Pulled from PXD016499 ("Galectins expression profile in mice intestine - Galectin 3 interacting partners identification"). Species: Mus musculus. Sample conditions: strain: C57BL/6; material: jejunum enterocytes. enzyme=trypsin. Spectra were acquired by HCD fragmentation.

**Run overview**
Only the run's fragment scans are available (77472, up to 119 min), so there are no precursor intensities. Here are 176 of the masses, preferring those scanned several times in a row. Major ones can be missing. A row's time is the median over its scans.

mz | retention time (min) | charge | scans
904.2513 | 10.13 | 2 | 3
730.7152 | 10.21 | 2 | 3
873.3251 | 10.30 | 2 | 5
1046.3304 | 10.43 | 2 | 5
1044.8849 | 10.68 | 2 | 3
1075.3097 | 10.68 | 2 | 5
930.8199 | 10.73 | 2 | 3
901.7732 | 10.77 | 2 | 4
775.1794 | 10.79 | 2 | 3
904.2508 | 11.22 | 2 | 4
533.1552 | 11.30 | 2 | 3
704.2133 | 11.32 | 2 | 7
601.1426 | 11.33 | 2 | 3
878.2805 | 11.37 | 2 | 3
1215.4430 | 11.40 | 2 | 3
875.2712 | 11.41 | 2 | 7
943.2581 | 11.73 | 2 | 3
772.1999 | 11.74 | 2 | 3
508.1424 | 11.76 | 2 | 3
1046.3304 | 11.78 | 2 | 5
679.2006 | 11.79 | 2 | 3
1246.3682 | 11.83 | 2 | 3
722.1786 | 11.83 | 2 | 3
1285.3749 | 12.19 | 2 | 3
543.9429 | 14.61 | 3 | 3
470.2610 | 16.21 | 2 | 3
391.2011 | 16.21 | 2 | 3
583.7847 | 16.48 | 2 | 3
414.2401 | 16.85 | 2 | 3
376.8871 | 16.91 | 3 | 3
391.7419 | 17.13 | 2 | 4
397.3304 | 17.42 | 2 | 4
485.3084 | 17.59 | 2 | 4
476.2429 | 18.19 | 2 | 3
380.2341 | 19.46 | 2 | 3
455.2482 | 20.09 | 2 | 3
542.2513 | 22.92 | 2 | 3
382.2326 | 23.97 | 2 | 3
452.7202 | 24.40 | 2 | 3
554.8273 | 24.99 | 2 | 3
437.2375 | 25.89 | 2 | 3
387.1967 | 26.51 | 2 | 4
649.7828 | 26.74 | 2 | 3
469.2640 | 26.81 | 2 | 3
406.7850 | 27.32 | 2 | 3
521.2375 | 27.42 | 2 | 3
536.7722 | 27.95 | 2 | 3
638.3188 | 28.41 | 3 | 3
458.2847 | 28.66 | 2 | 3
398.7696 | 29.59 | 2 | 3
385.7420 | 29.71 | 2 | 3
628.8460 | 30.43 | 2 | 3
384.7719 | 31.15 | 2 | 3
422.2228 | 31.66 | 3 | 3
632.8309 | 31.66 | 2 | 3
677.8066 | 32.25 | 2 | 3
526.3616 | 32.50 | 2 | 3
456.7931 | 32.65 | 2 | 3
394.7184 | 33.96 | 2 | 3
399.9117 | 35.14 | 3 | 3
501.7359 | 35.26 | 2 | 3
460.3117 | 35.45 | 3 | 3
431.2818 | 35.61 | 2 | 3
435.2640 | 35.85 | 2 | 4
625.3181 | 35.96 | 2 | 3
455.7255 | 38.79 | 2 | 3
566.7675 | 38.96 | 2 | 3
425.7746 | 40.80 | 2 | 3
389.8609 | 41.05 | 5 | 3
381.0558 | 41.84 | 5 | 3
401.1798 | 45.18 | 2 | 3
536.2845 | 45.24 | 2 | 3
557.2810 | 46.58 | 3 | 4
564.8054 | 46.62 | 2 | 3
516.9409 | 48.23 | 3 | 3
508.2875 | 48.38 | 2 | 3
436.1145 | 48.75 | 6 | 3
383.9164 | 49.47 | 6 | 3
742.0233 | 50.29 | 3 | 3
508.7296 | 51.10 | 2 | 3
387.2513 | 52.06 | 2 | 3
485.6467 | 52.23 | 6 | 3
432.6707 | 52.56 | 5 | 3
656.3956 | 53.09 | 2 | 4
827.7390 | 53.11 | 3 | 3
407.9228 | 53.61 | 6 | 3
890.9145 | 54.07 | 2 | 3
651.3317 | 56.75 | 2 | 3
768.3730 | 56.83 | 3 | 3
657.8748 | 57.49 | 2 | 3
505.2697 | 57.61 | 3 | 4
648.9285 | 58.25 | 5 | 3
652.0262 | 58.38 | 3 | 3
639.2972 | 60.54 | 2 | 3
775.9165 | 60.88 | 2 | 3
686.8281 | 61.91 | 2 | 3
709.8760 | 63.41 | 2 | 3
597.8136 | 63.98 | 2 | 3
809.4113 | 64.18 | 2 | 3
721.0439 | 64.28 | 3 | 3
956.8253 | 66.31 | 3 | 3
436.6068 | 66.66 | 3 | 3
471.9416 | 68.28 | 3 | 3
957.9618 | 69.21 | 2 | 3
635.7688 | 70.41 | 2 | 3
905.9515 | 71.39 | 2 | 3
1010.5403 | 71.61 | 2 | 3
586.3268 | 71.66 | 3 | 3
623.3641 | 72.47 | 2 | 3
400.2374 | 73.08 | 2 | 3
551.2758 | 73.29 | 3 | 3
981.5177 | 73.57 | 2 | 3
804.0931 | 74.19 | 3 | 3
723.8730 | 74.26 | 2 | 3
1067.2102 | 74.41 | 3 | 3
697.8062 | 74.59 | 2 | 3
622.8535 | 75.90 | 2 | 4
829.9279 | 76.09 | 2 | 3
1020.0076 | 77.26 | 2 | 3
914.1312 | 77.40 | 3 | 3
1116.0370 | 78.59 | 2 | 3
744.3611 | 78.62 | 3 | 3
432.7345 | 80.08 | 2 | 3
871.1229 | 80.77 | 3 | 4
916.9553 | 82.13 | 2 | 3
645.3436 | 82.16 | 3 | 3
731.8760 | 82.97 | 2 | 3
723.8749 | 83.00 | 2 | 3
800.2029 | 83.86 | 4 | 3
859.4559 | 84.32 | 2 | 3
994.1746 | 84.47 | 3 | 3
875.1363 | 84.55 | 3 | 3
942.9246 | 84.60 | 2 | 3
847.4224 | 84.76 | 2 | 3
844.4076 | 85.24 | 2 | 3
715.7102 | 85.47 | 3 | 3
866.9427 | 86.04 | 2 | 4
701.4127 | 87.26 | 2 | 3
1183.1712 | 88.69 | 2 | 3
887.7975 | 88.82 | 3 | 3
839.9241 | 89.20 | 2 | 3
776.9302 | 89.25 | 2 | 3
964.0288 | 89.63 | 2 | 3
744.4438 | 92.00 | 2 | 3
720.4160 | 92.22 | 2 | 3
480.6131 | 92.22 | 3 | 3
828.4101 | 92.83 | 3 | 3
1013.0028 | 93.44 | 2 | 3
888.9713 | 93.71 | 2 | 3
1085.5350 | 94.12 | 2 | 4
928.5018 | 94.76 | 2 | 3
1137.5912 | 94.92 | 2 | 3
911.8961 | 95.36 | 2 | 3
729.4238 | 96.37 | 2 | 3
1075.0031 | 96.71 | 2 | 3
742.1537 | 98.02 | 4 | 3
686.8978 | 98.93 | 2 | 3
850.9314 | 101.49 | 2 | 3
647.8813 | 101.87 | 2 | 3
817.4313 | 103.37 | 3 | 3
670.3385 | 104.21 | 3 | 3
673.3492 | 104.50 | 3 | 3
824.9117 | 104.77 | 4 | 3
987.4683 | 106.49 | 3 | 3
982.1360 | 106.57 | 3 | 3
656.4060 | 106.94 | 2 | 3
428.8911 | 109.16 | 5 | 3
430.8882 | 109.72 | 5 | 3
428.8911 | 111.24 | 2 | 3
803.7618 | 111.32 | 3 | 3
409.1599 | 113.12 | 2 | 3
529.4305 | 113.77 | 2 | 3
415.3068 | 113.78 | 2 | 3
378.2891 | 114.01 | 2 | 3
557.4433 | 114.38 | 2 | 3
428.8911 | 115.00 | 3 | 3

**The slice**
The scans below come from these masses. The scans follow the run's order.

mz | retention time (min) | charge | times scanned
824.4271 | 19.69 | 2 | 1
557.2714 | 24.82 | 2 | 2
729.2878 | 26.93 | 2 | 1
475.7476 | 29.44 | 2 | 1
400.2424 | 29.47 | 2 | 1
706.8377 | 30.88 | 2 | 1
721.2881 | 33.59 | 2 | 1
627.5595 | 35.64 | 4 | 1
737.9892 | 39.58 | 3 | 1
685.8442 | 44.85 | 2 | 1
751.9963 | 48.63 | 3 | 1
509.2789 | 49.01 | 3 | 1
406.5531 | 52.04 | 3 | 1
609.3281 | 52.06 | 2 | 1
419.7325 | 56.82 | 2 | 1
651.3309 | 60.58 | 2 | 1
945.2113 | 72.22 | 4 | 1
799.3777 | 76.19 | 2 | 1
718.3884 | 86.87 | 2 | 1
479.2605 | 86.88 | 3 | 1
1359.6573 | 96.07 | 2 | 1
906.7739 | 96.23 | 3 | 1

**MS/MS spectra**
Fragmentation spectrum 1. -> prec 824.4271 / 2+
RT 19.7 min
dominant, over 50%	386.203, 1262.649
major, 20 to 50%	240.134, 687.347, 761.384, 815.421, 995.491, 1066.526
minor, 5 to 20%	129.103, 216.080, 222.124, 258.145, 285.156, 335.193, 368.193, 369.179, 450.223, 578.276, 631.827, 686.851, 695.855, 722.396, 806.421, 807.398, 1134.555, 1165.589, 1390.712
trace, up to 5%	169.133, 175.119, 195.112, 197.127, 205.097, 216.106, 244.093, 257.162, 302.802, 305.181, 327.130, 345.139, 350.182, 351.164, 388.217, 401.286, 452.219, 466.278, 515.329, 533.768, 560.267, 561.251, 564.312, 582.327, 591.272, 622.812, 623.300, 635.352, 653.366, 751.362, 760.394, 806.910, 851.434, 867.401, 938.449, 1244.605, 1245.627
Peak identities: {"y(1)-H2O": 129.103, "PV-CO internal": 169.133, "PV internal": 197.127, "b(2)-H2O": 240.134, "KQ internal": 257.162, "b(2)": 258.145, "AGSE internal": 345.139, "b(3)-H2O": 368.193, "b(3)-NH3": 369.179, "b(3)": 386.203, "y(3)": 466.278, "y(10)^2": 533.768, "b(5)-H2O": 564.312, "b(5)": 582.327, "y(12)-H2O^2": 622.812, "y(12)^2": 631.827, "b(6)-H2O": 635.352, "b(6)": 653.366, "y(13)-H2O^2": 686.851, "y(13)-NH3^2": 687.347, "y(13)^2": 695.855, "y(6)": 722.396, "b(14)^2": 751.362, "precursor-H2O^2": 815.421, "y(7)": 851.434, "y(9)": 995.491, "y(10)": 1066.526, "y(11)": 1165.589, "y(12)-NH3": 1245.627, "y(12)": 1262.649, "y(13)": 1390.712}
Best match: EKQPVAGSEGAQYRK
How sure: high, 99%

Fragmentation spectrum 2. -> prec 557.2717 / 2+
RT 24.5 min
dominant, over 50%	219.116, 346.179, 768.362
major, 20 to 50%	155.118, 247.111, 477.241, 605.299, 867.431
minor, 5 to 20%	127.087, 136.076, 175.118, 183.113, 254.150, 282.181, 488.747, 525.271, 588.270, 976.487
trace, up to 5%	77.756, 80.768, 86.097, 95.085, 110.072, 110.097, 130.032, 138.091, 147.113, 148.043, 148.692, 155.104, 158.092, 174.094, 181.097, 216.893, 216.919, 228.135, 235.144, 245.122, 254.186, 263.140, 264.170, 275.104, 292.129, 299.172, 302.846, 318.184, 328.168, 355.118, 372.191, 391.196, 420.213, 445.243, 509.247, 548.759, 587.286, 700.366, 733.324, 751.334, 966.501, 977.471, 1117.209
Peak identities: {"immonium Y": 136.076, "y(1)-NH3": 158.092, "y(1)": 175.118, "b(2)-CH4SO": 183.113, "a(2)": 219.116, "VY-CO internal": 235.144, "y(2)-NH3": 245.122, "b(2)": 247.111, "VY internal": 263.140, "b(3)-CH4SO": 282.181, "YQ internal": 292.129, "a(3)": 318.184, "b(3)-H2O": 328.168, "b(3)": 346.179, "VYQ internal": 391.196, "b(4)-CH4SO": 445.243, "y(5)": 477.241, "b(4)": 509.247, "precursor-CH4SO^2": 525.271, "precursor-NH3^2": 548.759, "y(6)-H2O": 587.286, "y(6)-NH3": 588.270, "y(6)": 605.299, "y(7)": 768.362, "y(8)": 867.431, "y(9)": 966.501}
Best match: M(ox)VVYQGGTSR
How sure: high, 99%

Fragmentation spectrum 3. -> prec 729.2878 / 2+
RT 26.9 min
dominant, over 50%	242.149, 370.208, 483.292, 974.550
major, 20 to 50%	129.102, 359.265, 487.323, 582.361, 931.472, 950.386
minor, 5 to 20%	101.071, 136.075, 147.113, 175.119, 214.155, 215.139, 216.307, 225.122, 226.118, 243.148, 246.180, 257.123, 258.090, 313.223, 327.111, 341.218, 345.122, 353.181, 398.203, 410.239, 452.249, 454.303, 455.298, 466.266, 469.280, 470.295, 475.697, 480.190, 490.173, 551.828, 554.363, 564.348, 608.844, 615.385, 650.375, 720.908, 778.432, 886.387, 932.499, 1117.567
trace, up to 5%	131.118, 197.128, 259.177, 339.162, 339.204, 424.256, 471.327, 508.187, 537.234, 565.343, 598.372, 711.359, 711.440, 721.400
Peak identities: {"y(1)-H2O": 129.102, "immonium Y": 136.075, "y(1)": 147.113, "b(2)": 258.090, "b(3)-H2O": 327.111, "b(3)": 345.122, "y(10)^2": 475.697, "a(4)": 480.190, "b(4)-H2O": 490.173, "b(4)": 508.187, "y(5)": 537.234, "y(10)-CH4SO": 886.387, "y(10)": 950.386}
Best match: C(cam)PSYPGSGDGEM(ox)GK
How sure: fairly high, 90%

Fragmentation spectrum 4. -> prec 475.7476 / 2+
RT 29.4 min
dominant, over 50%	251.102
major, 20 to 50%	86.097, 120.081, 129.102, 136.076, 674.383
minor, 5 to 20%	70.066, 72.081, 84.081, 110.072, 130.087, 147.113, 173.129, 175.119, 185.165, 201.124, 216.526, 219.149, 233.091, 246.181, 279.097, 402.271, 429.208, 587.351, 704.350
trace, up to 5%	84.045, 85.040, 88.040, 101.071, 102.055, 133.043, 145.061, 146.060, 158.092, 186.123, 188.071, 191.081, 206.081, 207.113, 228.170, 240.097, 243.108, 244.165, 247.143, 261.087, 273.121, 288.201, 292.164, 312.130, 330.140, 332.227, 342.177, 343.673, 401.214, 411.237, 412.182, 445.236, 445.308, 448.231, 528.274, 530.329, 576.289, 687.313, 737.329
Peak identities: {"immonium V": 72.081, "immonium Q-NH3": 84.045, "immonium L/I": 86.097, "immonium Q": 101.071, "immonium F": 120.081, "immonium C(cam)": 133.043, "y(1)-NH3": 158.092, "y(1)": 175.119, "a(2)": 219.149, "b(2)": 247.143, "y(2)": 288.201, "y(3)": 448.231, "y(4)": 576.289, "y(5)-NH3": 687.313, "y(5)": 704.350}
Best match: FVQQC(cam)IR
How sure: high, 98%

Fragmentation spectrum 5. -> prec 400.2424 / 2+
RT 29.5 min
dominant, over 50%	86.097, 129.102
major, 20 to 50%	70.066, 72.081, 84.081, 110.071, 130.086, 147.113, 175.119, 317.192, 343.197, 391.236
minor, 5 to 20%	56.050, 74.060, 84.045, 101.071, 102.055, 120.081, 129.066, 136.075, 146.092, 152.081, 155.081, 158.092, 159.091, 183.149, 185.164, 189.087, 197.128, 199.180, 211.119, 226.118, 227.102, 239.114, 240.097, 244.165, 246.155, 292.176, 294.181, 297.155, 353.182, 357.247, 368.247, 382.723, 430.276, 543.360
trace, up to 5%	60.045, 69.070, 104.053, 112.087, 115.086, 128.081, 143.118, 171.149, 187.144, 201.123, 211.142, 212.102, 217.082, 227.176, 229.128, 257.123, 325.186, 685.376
Peak identities: {"immonium Q-NH3": 84.045, "immonium L/I": 86.097, "a(1)": 101.071, "immonium R-NH3": 112.087, "y(1)-NH3": 158.092, "y(1)": 175.119, "a(2)": 229.128, "b(2)-H2O": 239.114, "b(2)-NH3": 240.097, "y(2)": 246.155, "b(2)": 257.123, "y(3)": 317.192, "b(3)-NH3": 353.182, "precursor-H2O^2": 391.236, "y(4)": 430.276, "y(5)": 543.360}
Best match: QQLLAAR
How sure: high, 98%

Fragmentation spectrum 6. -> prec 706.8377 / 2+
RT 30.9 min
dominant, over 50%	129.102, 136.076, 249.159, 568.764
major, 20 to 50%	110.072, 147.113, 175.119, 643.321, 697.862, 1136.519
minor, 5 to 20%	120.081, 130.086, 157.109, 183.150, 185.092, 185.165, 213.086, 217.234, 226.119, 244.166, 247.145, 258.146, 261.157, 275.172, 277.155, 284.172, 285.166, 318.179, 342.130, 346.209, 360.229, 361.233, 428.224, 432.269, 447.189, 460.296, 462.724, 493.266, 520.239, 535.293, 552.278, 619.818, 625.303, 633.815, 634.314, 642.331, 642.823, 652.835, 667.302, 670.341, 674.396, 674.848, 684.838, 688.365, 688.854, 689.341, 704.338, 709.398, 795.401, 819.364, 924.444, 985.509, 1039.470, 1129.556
Peak identities: {"y(1)-H2O": 129.102, "y(1)-NH3": 130.086, "immonium Y": 136.076, "y(1)": 147.113, "PD-CO internal": 185.092, "PD internal": 213.086, "a(2)": 249.159, "EK internal": 258.146, "y(2)": 261.157, "b(2)": 277.155, "y(3)": 318.179, "PDE internal": 342.130, "a(3)": 346.209, "y(8)^2": 462.724, "y(9)^2": 520.239, "y(5)": 552.278, "y(10)^2": 568.764, "y(11)^2": 625.303, "y(6)": 667.302, "y(7)": 795.401, "y(8)": 924.444, "y(9)": 1039.470, "y(10)": 1136.519}
Best match: YLPDEKDAYGNK
How sure: high, 99%

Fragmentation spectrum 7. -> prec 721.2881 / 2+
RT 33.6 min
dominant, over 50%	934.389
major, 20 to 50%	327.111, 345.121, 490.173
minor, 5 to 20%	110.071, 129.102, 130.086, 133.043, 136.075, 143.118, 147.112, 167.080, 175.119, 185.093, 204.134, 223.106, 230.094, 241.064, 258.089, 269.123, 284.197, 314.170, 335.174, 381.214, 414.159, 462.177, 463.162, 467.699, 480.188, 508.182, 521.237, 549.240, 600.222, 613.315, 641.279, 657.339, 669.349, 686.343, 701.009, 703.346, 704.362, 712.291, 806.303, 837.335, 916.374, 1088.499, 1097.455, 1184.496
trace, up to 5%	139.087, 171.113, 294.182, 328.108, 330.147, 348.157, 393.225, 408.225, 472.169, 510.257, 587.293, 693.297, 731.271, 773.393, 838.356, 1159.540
Compared with scan 3, this peptide measures about 16.00 Da lighter. Recurring here: that scan's b(2), b(3), b(4) and y(1). Shifted by that mass, divided by the ion's charge: scan 3's y(5) to 521.237, y(10) to 934.389, y(10)^2 to 467.699.
Peak identities: {"y(1)-H2O": 129.102, "y(1)-NH3": 130.086, "a(1)": 133.043, "immonium Y": 136.075, "y(1)": 147.112, "PS-H2O internal": 167.080, "PS internal": 185.093, "y(2)": 204.134, "a(2)": 230.094, "b(2)": 258.089, "b(3)-H2O": 327.111, "y(3)": 335.174, "b(3)": 345.121, "PSY internal": 348.157, "PGSGD internal": 414.159, "y(10)^2": 467.699, "a(4)": 480.188, "b(4)-H2O": 490.173, "b(4)": 508.182, "y(5)": 521.237, "y(11)^2": 549.240, "y(13)^2": 641.279, "y(7)": 693.297, "precursor-H2O^2": 712.291, "b(7)-H2O": 731.271, "b(8)": 806.303, "y(9)": 837.335, "y(10)-H2O": 916.374, "y(10)": 934.389, "y(11)": 1097.455, "y(12)": 1184.496}
Best match: C(cam)PSYPGSGDGEMGK
How sure: high, 99%

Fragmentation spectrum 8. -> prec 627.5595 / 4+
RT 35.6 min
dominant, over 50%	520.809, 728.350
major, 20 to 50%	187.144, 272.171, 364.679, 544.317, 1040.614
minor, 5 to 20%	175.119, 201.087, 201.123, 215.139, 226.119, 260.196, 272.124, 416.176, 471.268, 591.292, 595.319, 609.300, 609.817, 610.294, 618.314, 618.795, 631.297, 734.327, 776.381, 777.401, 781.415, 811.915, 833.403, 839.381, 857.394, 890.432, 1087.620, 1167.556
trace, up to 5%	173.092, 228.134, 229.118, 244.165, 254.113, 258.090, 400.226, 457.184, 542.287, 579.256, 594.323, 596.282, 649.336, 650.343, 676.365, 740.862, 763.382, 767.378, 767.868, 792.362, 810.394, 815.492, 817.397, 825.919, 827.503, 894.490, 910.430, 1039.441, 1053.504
Peak identities: {"a(2)": 173.092, "y(1)": 175.119, "b(2)": 201.087, "GAV internal": 228.134, "b(3)-H2O": 254.113, "b(3)": 272.124, "y(2)": 272.171, "y(6)^2": 364.679, "y(3)": 400.226, "PC(cam)AQ internal": 457.184, "y(4)": 471.268, "y(5)": 631.297, "y(6)": 728.350, "b(15)^2": 740.862, "b(16)-H2O^2": 767.378, "b(16)-NH3^2": 767.868, "b(16)^2": 776.381, "b(17)-NH3^2": 817.397, "b(17)^2": 825.919, "y(7)-H2O": 839.381, "y(7)": 857.394, "b(18)^2": 890.432, "y(20)-NH3^2": 1053.504}
Best match: EAALNDKKPGPGMNGAVEPC(cam)AQPR
How sure: fairly high, 90%

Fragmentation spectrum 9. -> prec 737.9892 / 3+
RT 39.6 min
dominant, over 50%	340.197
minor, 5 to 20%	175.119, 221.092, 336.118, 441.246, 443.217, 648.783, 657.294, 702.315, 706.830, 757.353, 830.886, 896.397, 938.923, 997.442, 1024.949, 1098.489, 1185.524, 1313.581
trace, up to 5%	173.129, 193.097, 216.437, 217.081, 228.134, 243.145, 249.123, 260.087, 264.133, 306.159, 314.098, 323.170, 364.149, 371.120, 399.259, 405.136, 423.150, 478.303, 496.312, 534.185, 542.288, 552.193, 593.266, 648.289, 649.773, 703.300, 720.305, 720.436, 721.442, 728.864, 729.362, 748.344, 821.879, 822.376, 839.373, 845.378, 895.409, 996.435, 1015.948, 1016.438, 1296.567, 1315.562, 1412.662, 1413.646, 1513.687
Peak identities: {"y(1)": 175.119, "a(2)": 193.097, "SE internal": 217.081, "b(2)": 221.092, "VQ internal": 228.134, "FT internal": 249.123, "GDS internal": 260.087, "y(2)": 306.159, "b(3)": 336.118, "SEF internal": 364.149, "b(4)-H2O": 405.136, "b(4)": 423.150, "y(3)": 443.217, "b(5)-H2O": 534.185, "y(4)": 542.288, "b(5)": 552.193, "y(10)^2": 593.266, "y(11)-H2O^2": 648.289, "y(11)-NH3^2": 648.783, "y(11)^2": 657.294, "y(5)": 702.315, "y(12)^2": 706.830, "y(13)-H2O^2": 748.344, "y(13)^2": 757.353, "y(14)-H2O^2": 821.879, "y(14)-NH3^2": 822.376, "y(14)^2": 830.886, "y(6)": 839.373, "y(15)^2": 895.409, "y(7)": 896.397, "y(16)^2": 938.923, "y(17)^2": 996.435, "y(8)": 997.442, "y(18)-H2O^2": 1015.948, "y(18)-NH3^2": 1016.438, "y(18)^2": 1024.949, "y(9)": 1098.489, "y(10)": 1185.524, "y(11)-NH3": 1296.567, "y(11)": 1313.581, "y(12)": 1412.662, "y(13)": 1513.687}
Best match: YGDSEFTVQSTTGHC(cam)VHMR
How sure: high, 99%

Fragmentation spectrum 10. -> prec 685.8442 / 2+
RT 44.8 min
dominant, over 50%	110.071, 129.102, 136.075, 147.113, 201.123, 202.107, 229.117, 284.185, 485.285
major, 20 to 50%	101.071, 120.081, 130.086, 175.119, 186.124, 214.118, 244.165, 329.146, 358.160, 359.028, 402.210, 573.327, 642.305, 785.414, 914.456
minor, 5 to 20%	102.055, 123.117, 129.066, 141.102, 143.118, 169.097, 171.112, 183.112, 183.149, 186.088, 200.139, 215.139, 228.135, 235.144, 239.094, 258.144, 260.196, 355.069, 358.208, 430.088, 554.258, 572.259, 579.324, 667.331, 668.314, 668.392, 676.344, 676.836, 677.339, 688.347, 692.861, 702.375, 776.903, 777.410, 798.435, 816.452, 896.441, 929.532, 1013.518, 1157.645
Peak identities: {"immonium Q": 101.071, "immonium E": 102.055, "y(1)-H2O": 129.102, "y(1)-NH3": 130.086, "y(1)": 147.113, "a(2)": 201.123, "b(2)": 229.117, "y(2)-H2O": 258.144, "b(3)": 358.160, "precursor-H2O^2": 676.836, "precursor-H2O^2 M+1": 677.339, "y(7)": 785.414, "y(8)-H2O": 896.441, "y(8)": 914.456, "y(9)": 1013.518}
Best match: DIEVEPVQQGEK
How sure: fairly high, 90%
Probable second peptide in the scan: NVDILKDPETVK, 2+, precursor 685.88. Ions: b(2) 214.118, b(3) 329.146, y(5) 573.327, y(6) 688.347, b(7) 798.435, y(8) 929.532, y(10) 1157.645

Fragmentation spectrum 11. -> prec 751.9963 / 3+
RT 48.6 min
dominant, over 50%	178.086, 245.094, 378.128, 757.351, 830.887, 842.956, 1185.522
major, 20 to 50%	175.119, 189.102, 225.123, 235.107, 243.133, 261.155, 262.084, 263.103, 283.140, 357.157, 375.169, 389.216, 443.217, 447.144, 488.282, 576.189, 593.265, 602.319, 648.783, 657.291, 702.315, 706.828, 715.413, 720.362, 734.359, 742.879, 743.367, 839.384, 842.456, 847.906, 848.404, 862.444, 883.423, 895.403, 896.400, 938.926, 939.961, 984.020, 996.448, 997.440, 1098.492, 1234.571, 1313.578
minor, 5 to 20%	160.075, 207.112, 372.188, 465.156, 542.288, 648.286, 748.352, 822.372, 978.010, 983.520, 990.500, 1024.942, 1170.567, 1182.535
Relative to scan 9, the neutral mass is about 42.02 Da heavier. Shared peaks include scan 9's y(11)^2, y(12)^2, y(13)^2, y(14)^2, y(15)^2, y(16)^2, y(17)^2 and y(18)^2.
Peak identities: {"y(1)": 175.119, "a(1)": 178.086, "a(2)": 235.107, "b(2)-H2O": 245.094, "b(2)": 263.103, "b(3)": 378.128, "y(3)": 443.217, "b(4)-H2O": 447.144, "b(4)": 465.156, "y(4)": 542.288, "b(5)-H2O": 576.189, "y(10)^2": 593.265, "y(11)-H2O^2": 648.286, "y(11)-NH3^2": 648.783, "y(11)^2": 657.291, "y(5)": 702.315, "y(12)^2": 706.828, "y(13)-H2O^2": 748.352, "y(13)^2": 757.351, "y(14)-NH3^2": 822.372, "y(14)^2": 830.887, "y(6)": 839.384, "y(15)^2": 895.403, "y(7)": 896.400, "y(16)^2": 938.926, "y(17)^2": 996.448, "y(8)": 997.440, "y(18)^2": 1024.942, "y(9)": 1098.492, "y(10)": 1185.522, "y(11)": 1313.578}
Best match: (ac)-YGDSEFTVQSTTGHC(cam)VHMR
How sure: fairly high, 90%

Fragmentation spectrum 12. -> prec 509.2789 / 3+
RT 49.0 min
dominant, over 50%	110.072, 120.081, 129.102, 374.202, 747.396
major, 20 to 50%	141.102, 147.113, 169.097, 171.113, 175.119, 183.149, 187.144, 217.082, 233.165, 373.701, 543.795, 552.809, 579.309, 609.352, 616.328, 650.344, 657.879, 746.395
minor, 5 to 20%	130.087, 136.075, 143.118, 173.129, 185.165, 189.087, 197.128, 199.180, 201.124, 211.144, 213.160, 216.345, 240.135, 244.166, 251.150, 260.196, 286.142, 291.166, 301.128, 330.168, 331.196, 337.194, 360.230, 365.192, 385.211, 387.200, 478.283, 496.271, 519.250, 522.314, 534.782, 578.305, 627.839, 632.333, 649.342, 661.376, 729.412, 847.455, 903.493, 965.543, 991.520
Peak identities: {"immonium H": 110.072, "immonium F": 120.081, "y(1)-H2O": 129.102, "y(1)-NH3": 130.087, "immonium Y": 136.075, "y(1)": 147.113, "a(2)": 233.165, "y(3)": 291.166, "y(6)": 616.328, "y(7)": 729.412, "y(9)": 965.543}
Best match: FIYHHVLPDLSGK
How sure: fairly high, 90%

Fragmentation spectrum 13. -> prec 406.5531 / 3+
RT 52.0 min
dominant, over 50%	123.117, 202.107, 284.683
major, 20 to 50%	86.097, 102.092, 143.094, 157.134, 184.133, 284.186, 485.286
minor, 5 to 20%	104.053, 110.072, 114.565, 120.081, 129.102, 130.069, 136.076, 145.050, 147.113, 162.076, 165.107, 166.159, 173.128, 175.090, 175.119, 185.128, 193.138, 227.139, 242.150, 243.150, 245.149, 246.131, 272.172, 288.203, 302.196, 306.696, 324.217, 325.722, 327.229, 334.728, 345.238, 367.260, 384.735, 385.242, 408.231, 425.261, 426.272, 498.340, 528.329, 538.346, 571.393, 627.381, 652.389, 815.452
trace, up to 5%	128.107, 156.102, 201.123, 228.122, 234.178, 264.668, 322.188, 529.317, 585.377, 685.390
Peak identities: {"immonium L/I": 86.097, "immonium M": 104.053, "immonium H": 110.072, "immonium Y": 136.076, "a(2)": 175.090, "y(1)": 175.119, "y(2)": 288.203, "y(6)^2": 408.231, "y(3)": 425.261, "y(4)": 538.346, "y(5)": 652.389, "y(6)": 815.452}
Best match: MASLYNIHLR
How sure: high, 99%

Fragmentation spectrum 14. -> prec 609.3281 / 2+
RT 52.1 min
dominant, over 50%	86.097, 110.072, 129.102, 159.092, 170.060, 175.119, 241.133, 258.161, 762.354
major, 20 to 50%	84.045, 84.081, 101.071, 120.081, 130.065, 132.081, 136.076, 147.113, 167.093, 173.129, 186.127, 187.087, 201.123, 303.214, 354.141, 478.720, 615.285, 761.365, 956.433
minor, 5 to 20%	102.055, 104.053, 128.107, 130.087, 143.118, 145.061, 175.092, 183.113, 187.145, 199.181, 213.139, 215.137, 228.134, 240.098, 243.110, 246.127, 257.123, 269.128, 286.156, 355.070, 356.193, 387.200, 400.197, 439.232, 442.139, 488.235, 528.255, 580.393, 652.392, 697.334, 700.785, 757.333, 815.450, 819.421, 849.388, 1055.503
Same neutral mass as scan 13, at another charge and at about the same time. The peaks in common include scan 13's y(1), y(5) and y(6).
Peak identities: {"immonium L/I": 86.097, "immonium M": 104.053, "immonium H": 110.072, "immonium Y": 136.076, "a(2)": 175.092, "y(1)": 175.119, "y(5)": 652.392, "y(6)": 815.450}
Best match: MASLYNIHLR
How sure: fairly high, 90%

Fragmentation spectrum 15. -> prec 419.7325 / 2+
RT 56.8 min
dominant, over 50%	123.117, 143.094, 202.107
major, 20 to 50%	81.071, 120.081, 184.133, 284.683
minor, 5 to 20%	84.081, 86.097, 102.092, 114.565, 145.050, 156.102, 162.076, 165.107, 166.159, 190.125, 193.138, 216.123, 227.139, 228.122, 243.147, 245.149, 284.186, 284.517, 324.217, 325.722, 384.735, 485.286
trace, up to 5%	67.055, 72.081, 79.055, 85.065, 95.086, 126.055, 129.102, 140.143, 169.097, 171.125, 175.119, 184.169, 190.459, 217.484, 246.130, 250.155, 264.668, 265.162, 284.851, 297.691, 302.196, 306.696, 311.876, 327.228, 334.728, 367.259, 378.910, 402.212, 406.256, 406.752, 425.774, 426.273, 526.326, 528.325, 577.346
Peak identities: {"immonium V": 72.081, "immonium F": 120.081, "y(1)": 175.119, "y(5)": 577.346}
Best match: GGFGVVFR
How sure: fairly high, 90%

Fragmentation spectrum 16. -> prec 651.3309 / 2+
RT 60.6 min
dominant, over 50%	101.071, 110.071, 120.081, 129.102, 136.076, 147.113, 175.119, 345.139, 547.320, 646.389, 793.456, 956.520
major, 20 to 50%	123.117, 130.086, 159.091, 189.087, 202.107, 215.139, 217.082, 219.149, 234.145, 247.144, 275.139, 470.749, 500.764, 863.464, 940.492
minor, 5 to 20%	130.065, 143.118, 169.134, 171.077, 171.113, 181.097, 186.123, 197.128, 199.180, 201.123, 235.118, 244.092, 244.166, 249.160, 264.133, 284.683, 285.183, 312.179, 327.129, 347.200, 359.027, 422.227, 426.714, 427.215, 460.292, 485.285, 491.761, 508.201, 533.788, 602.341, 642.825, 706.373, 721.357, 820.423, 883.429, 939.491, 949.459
Peak identities: {"immonium Q": 101.071, "immonium F": 120.081, "immonium Y": 136.076, "y(1)": 175.119, "a(2)": 189.087, "b(2)": 217.082, "b(3)-H2O": 327.129, "b(3)": 345.139, "y(3)": 347.200, "y(4)": 460.292, "b(4)": 508.201, "y(9)-H2O^2": 533.788, "y(5)": 547.320, "y(6)": 646.389, "y(7)": 793.456, "y(8)-NH3": 939.491, "y(8)-NH3 M+1": 940.492, "y(8)": 956.520}
Best match: TDQYFVSIATR via the M+1 peak
How sure: high, 99%

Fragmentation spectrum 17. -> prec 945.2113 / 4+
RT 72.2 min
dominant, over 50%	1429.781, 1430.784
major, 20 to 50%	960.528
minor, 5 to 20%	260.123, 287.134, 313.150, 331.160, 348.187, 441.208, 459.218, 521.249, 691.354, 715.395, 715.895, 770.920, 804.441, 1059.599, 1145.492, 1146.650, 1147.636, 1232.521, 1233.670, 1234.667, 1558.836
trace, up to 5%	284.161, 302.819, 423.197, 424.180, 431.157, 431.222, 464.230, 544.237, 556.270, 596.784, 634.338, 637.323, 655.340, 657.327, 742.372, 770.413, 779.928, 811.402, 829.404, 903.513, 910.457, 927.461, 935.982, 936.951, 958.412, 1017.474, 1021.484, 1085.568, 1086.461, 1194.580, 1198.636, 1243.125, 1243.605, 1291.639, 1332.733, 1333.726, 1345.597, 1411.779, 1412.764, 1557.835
Peak identities: {"y(9)": 958.412, "b(10)": 1021.484, "y(11)": 1086.461}
Best match: ISSDLDGHPVPKQAFTDVATGSLGQGLGAAC(cam)GMAYTGK
How sure: low, 60%
Probable second peptide in the scan: TASAQPVSSVGVLGLGTMGR, 2+, precursor 944.50. Ions: b(3) 260.123, b(4) 331.160, b(5) 459.218, y(4) 464.230, y(5) 521.249, b(6) 556.270, y(6) 634.338, b(7) 655.340, y(7) 691.354, b(8) 742.372, y(8) 804.441, b(9) 829.404, y(9) 903.513, y(10) 960.528, y(11) 1059.599, y(13) 1233.670, y(14) 1332.733, y(15) 1429.781, y(16) 1557.835

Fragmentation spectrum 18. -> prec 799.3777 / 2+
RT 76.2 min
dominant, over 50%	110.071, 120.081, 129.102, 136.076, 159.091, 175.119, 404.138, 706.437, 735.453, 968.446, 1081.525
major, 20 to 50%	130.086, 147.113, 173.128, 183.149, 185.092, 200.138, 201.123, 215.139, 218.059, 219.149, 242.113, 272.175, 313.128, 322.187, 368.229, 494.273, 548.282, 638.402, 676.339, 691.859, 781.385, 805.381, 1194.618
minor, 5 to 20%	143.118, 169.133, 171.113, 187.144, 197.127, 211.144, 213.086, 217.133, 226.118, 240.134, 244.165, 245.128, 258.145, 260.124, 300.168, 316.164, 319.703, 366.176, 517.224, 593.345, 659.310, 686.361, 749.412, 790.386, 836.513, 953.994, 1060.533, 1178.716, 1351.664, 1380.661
Peak identities: {"immonium F": 120.081, "immonium Y": 136.076, "immonium W": 159.091, "y(1)": 175.119, "b(2)": 218.059, "y(2)": 322.187, "b(3)": 404.138, "b(4)": 517.224, "y(4)": 548.282, "y(5)-NH3": 659.310, "y(5)": 676.339, "y(6)": 805.381, "y(7)": 968.446, "y(8)": 1081.525, "y(9)": 1194.618}
Best match: GC(cam)WILYEQPEFR
How sure: high, 99%

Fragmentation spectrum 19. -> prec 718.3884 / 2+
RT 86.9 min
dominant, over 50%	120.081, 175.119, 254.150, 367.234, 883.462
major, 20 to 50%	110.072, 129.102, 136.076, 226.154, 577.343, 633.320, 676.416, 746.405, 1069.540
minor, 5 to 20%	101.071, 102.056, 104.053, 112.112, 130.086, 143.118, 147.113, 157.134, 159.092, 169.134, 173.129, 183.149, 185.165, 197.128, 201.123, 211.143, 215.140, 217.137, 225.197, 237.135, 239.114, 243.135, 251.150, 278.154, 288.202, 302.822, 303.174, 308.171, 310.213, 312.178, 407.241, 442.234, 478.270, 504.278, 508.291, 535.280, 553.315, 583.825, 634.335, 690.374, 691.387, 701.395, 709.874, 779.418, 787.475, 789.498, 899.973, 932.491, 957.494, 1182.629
Peak identities: {"immonium E": 102.056, "immonium H": 110.072, "a(1)": 112.112, "immonium W": 159.092, "y(1)": 175.119, "IT-H2O internal": 197.128, "IT internal": 215.140, "a(2)": 226.154, "LE internal": 243.135, "HL internal": 251.150, "b(2)": 254.150, "b(3)": 367.234, "y(7)^2": 442.234, "y(4)": 504.278, "y(8)^2": 535.280, "b(4)": 553.315, "y(5)": 633.320, "b(5)": 690.374, "precursor-NH3^2": 709.874, "y(6)": 746.405, "y(7)": 883.462, "b(7)": 932.491, "y(8)": 1069.540, "y(9)": 1182.629}
Best match: (+26)-INLWHLEITDR
How sure: fairly high, 90%

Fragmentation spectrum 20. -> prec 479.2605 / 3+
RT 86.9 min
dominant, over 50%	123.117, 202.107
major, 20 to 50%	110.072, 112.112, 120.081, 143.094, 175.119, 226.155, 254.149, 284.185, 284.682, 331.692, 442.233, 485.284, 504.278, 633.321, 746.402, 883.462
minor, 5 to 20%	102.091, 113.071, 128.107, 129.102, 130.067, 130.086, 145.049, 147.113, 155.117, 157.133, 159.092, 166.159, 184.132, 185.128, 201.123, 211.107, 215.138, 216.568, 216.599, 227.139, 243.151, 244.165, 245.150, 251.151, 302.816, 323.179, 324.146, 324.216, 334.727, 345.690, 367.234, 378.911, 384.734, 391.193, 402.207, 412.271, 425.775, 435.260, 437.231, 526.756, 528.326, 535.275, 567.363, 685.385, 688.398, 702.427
The same neutral mass as scan 19, at another charge and at about the same time. The peaks in common include scan 19's b(3), y(1), y(4), y(5), y(6), y(7), y(7)^2 and y(8)^2.
Peak identities: {"immonium H": 110.072, "a(1)": 112.112, "immonium W": 159.092, "y(1)": 175.119, "a(2)": 226.155, "b(2)": 254.149, "b(5)^2": 345.690, "b(3)": 367.234, "y(3)": 391.193, "LWH internal": 437.231, "y(7)^2": 442.233, "y(4)": 504.278, "y(8)-NH3^2": 526.756, "y(8)^2": 535.275, "y(5)": 633.321, "y(6)": 746.402, "y(7)": 883.462}
Best match: (+26)-INLWHLEITDR
How sure: fairly high, 85%

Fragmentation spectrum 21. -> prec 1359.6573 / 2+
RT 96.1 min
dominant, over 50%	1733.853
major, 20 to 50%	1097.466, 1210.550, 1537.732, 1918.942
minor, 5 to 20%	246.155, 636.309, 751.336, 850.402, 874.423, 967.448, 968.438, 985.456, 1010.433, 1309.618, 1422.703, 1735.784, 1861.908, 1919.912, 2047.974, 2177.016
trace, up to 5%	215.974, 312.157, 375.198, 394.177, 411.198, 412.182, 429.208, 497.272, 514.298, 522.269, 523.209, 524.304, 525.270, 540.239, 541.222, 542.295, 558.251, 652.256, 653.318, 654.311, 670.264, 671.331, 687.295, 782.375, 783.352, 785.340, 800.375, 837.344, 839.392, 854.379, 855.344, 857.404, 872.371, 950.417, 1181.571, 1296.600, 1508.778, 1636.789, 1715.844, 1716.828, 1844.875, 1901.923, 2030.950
Peak identities: {"y(2)": 246.155, "PVD internal": 312.157, "y(3)": 375.198, "b(5)-H2O": 411.198, "b(5)-NH3": 412.182, "b(5)": 429.208, "a(6)": 514.298, "y(4)": 522.269, "PVDLV internal": 524.304, "b(6)-NH3": 525.270, "b(6)": 542.295, "y(5)": 636.309, "b(7)-H2O": 653.318, "b(7)-NH3": 654.311, "b(7)": 671.331, "y(6)": 751.336, "b(8)-H2O": 782.375, "b(8)-NH3": 783.352, "b(8)": 800.375, "b(9)-H2O": 839.392, "y(7)": 850.402, "b(9)": 857.404, "b(10)-H2O": 967.448, "b(10)-NH3": 968.438, "b(10)": 985.456, "y(8)": 1010.433, "y(9)": 1097.466, "b(12)": 1181.571, "y(10)": 1210.550, "b(13)": 1296.600, "y(11)": 1309.618, "y(12)": 1422.703, "y(13)": 1537.732, "y(14)": 1636.789, "y(15)-H2O": 1715.844, "y(15)-NH3": 1716.828, "y(15)": 1733.853, "y(16)-NH3": 1844.875, "y(16)": 1861.908, "y(17)": 1918.942, "y(18)-NH3": 2030.950, "y(18)": 2047.974, "y(19)": 2177.016}
Best match: ISNGGLEEGQPVDLVLSC(cam)VDNFEAR
How sure: high, 99%

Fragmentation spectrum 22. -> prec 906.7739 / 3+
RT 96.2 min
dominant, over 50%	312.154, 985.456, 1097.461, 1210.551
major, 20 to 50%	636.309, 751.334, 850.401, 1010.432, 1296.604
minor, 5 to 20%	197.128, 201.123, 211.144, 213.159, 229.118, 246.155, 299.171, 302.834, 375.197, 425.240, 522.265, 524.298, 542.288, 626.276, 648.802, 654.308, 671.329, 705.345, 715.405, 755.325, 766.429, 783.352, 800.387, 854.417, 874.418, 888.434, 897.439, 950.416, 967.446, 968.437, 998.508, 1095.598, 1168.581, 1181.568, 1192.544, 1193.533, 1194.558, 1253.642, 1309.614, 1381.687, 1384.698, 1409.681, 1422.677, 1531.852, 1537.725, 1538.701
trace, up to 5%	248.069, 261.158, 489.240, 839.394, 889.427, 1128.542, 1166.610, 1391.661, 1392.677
Same neutral mass as scan 21, at another charge and at about the same time. Recurring here: scan 21's y(5), y(6), y(7), y(8), y(9), y(10), y(11) and y(13).
Peak identities: {"PV internal": 197.128, "b(2)": 201.123, "LV internal": 213.159, "DL internal": 229.118, "y(2)": 246.155, "SC(cam) internal": 248.069, "PVD internal": 312.154, "y(3)": 375.197, "PVDL internal": 425.240, "y(4)": 522.265, "b(6)": 542.288, "y(5)": 636.309, "b(7)-NH3": 654.308, "b(7)": 671.329, "y(6)": 751.334, "b(8)-NH3": 783.352, "b(9)-H2O": 839.394, "y(7)": 850.401, "b(10)-H2O": 967.446, "b(10)-NH3": 968.437, "b(10)": 985.456, "y(8)": 1010.432, "y(9)": 1097.461, "b(12)": 1181.568, "y(10)-H2O": 1192.544, "y(10)": 1210.551, "b(13)": 1296.604, "y(11)": 1309.614, "a(14)": 1381.687, "b(14)-H2O": 1391.661, "b(14)": 1409.681, "y(13)": 1537.725}
Best match: ISNGGLEEGQPVDLVLSC(cam)VDNFEAR
How sure: high, 99%

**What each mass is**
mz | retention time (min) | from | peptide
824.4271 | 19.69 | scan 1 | EKQPVAGSEGAQYRK
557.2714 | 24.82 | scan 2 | M(ox)VVYQGGTSR
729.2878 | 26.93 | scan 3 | C(cam)PSYPGSGDGEM(ox)GK
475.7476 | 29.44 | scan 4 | FVQQC(cam)IR
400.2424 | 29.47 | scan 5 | QQLLAAR
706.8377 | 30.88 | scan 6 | YLPDEKDAYGNK
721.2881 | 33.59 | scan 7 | C(cam)PSYPGSGDGEMGK
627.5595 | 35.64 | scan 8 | EAALNDKKPGPGMNGAVEPC(cam)AQPR
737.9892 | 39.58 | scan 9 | YGDSEFTVQSTTGHC(cam)VHMR
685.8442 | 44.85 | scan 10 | DIEVEPVQQGEK
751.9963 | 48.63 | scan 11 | (ac)-YGDSEFTVQSTTGHC(cam)VHMR
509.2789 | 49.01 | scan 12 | FIYHHVLPDLSGK
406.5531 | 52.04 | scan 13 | MASLYNIHLR
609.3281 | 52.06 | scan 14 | MASLYNIHLR
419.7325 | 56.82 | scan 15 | GGFGVVFR
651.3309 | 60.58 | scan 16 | TDQYFVSIATR via the M+1 peak
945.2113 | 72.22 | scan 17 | ISSDLDGHPVPKQAFTDVATGSLGQGLGAAC(cam)GMAYTGK (uncertain)
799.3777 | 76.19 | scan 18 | GC(cam)WILYEQPEFR
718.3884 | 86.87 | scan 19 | (+26)-INLWHLEITDR
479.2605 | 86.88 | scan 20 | (+26)-INLWHLEITDR
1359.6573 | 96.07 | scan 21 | ISNGGLEEGQPVDLVLSC(cam)VDNFEAR
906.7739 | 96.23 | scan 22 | ISNGGLEEGQPVDLVLSC(cam)VDNFEAR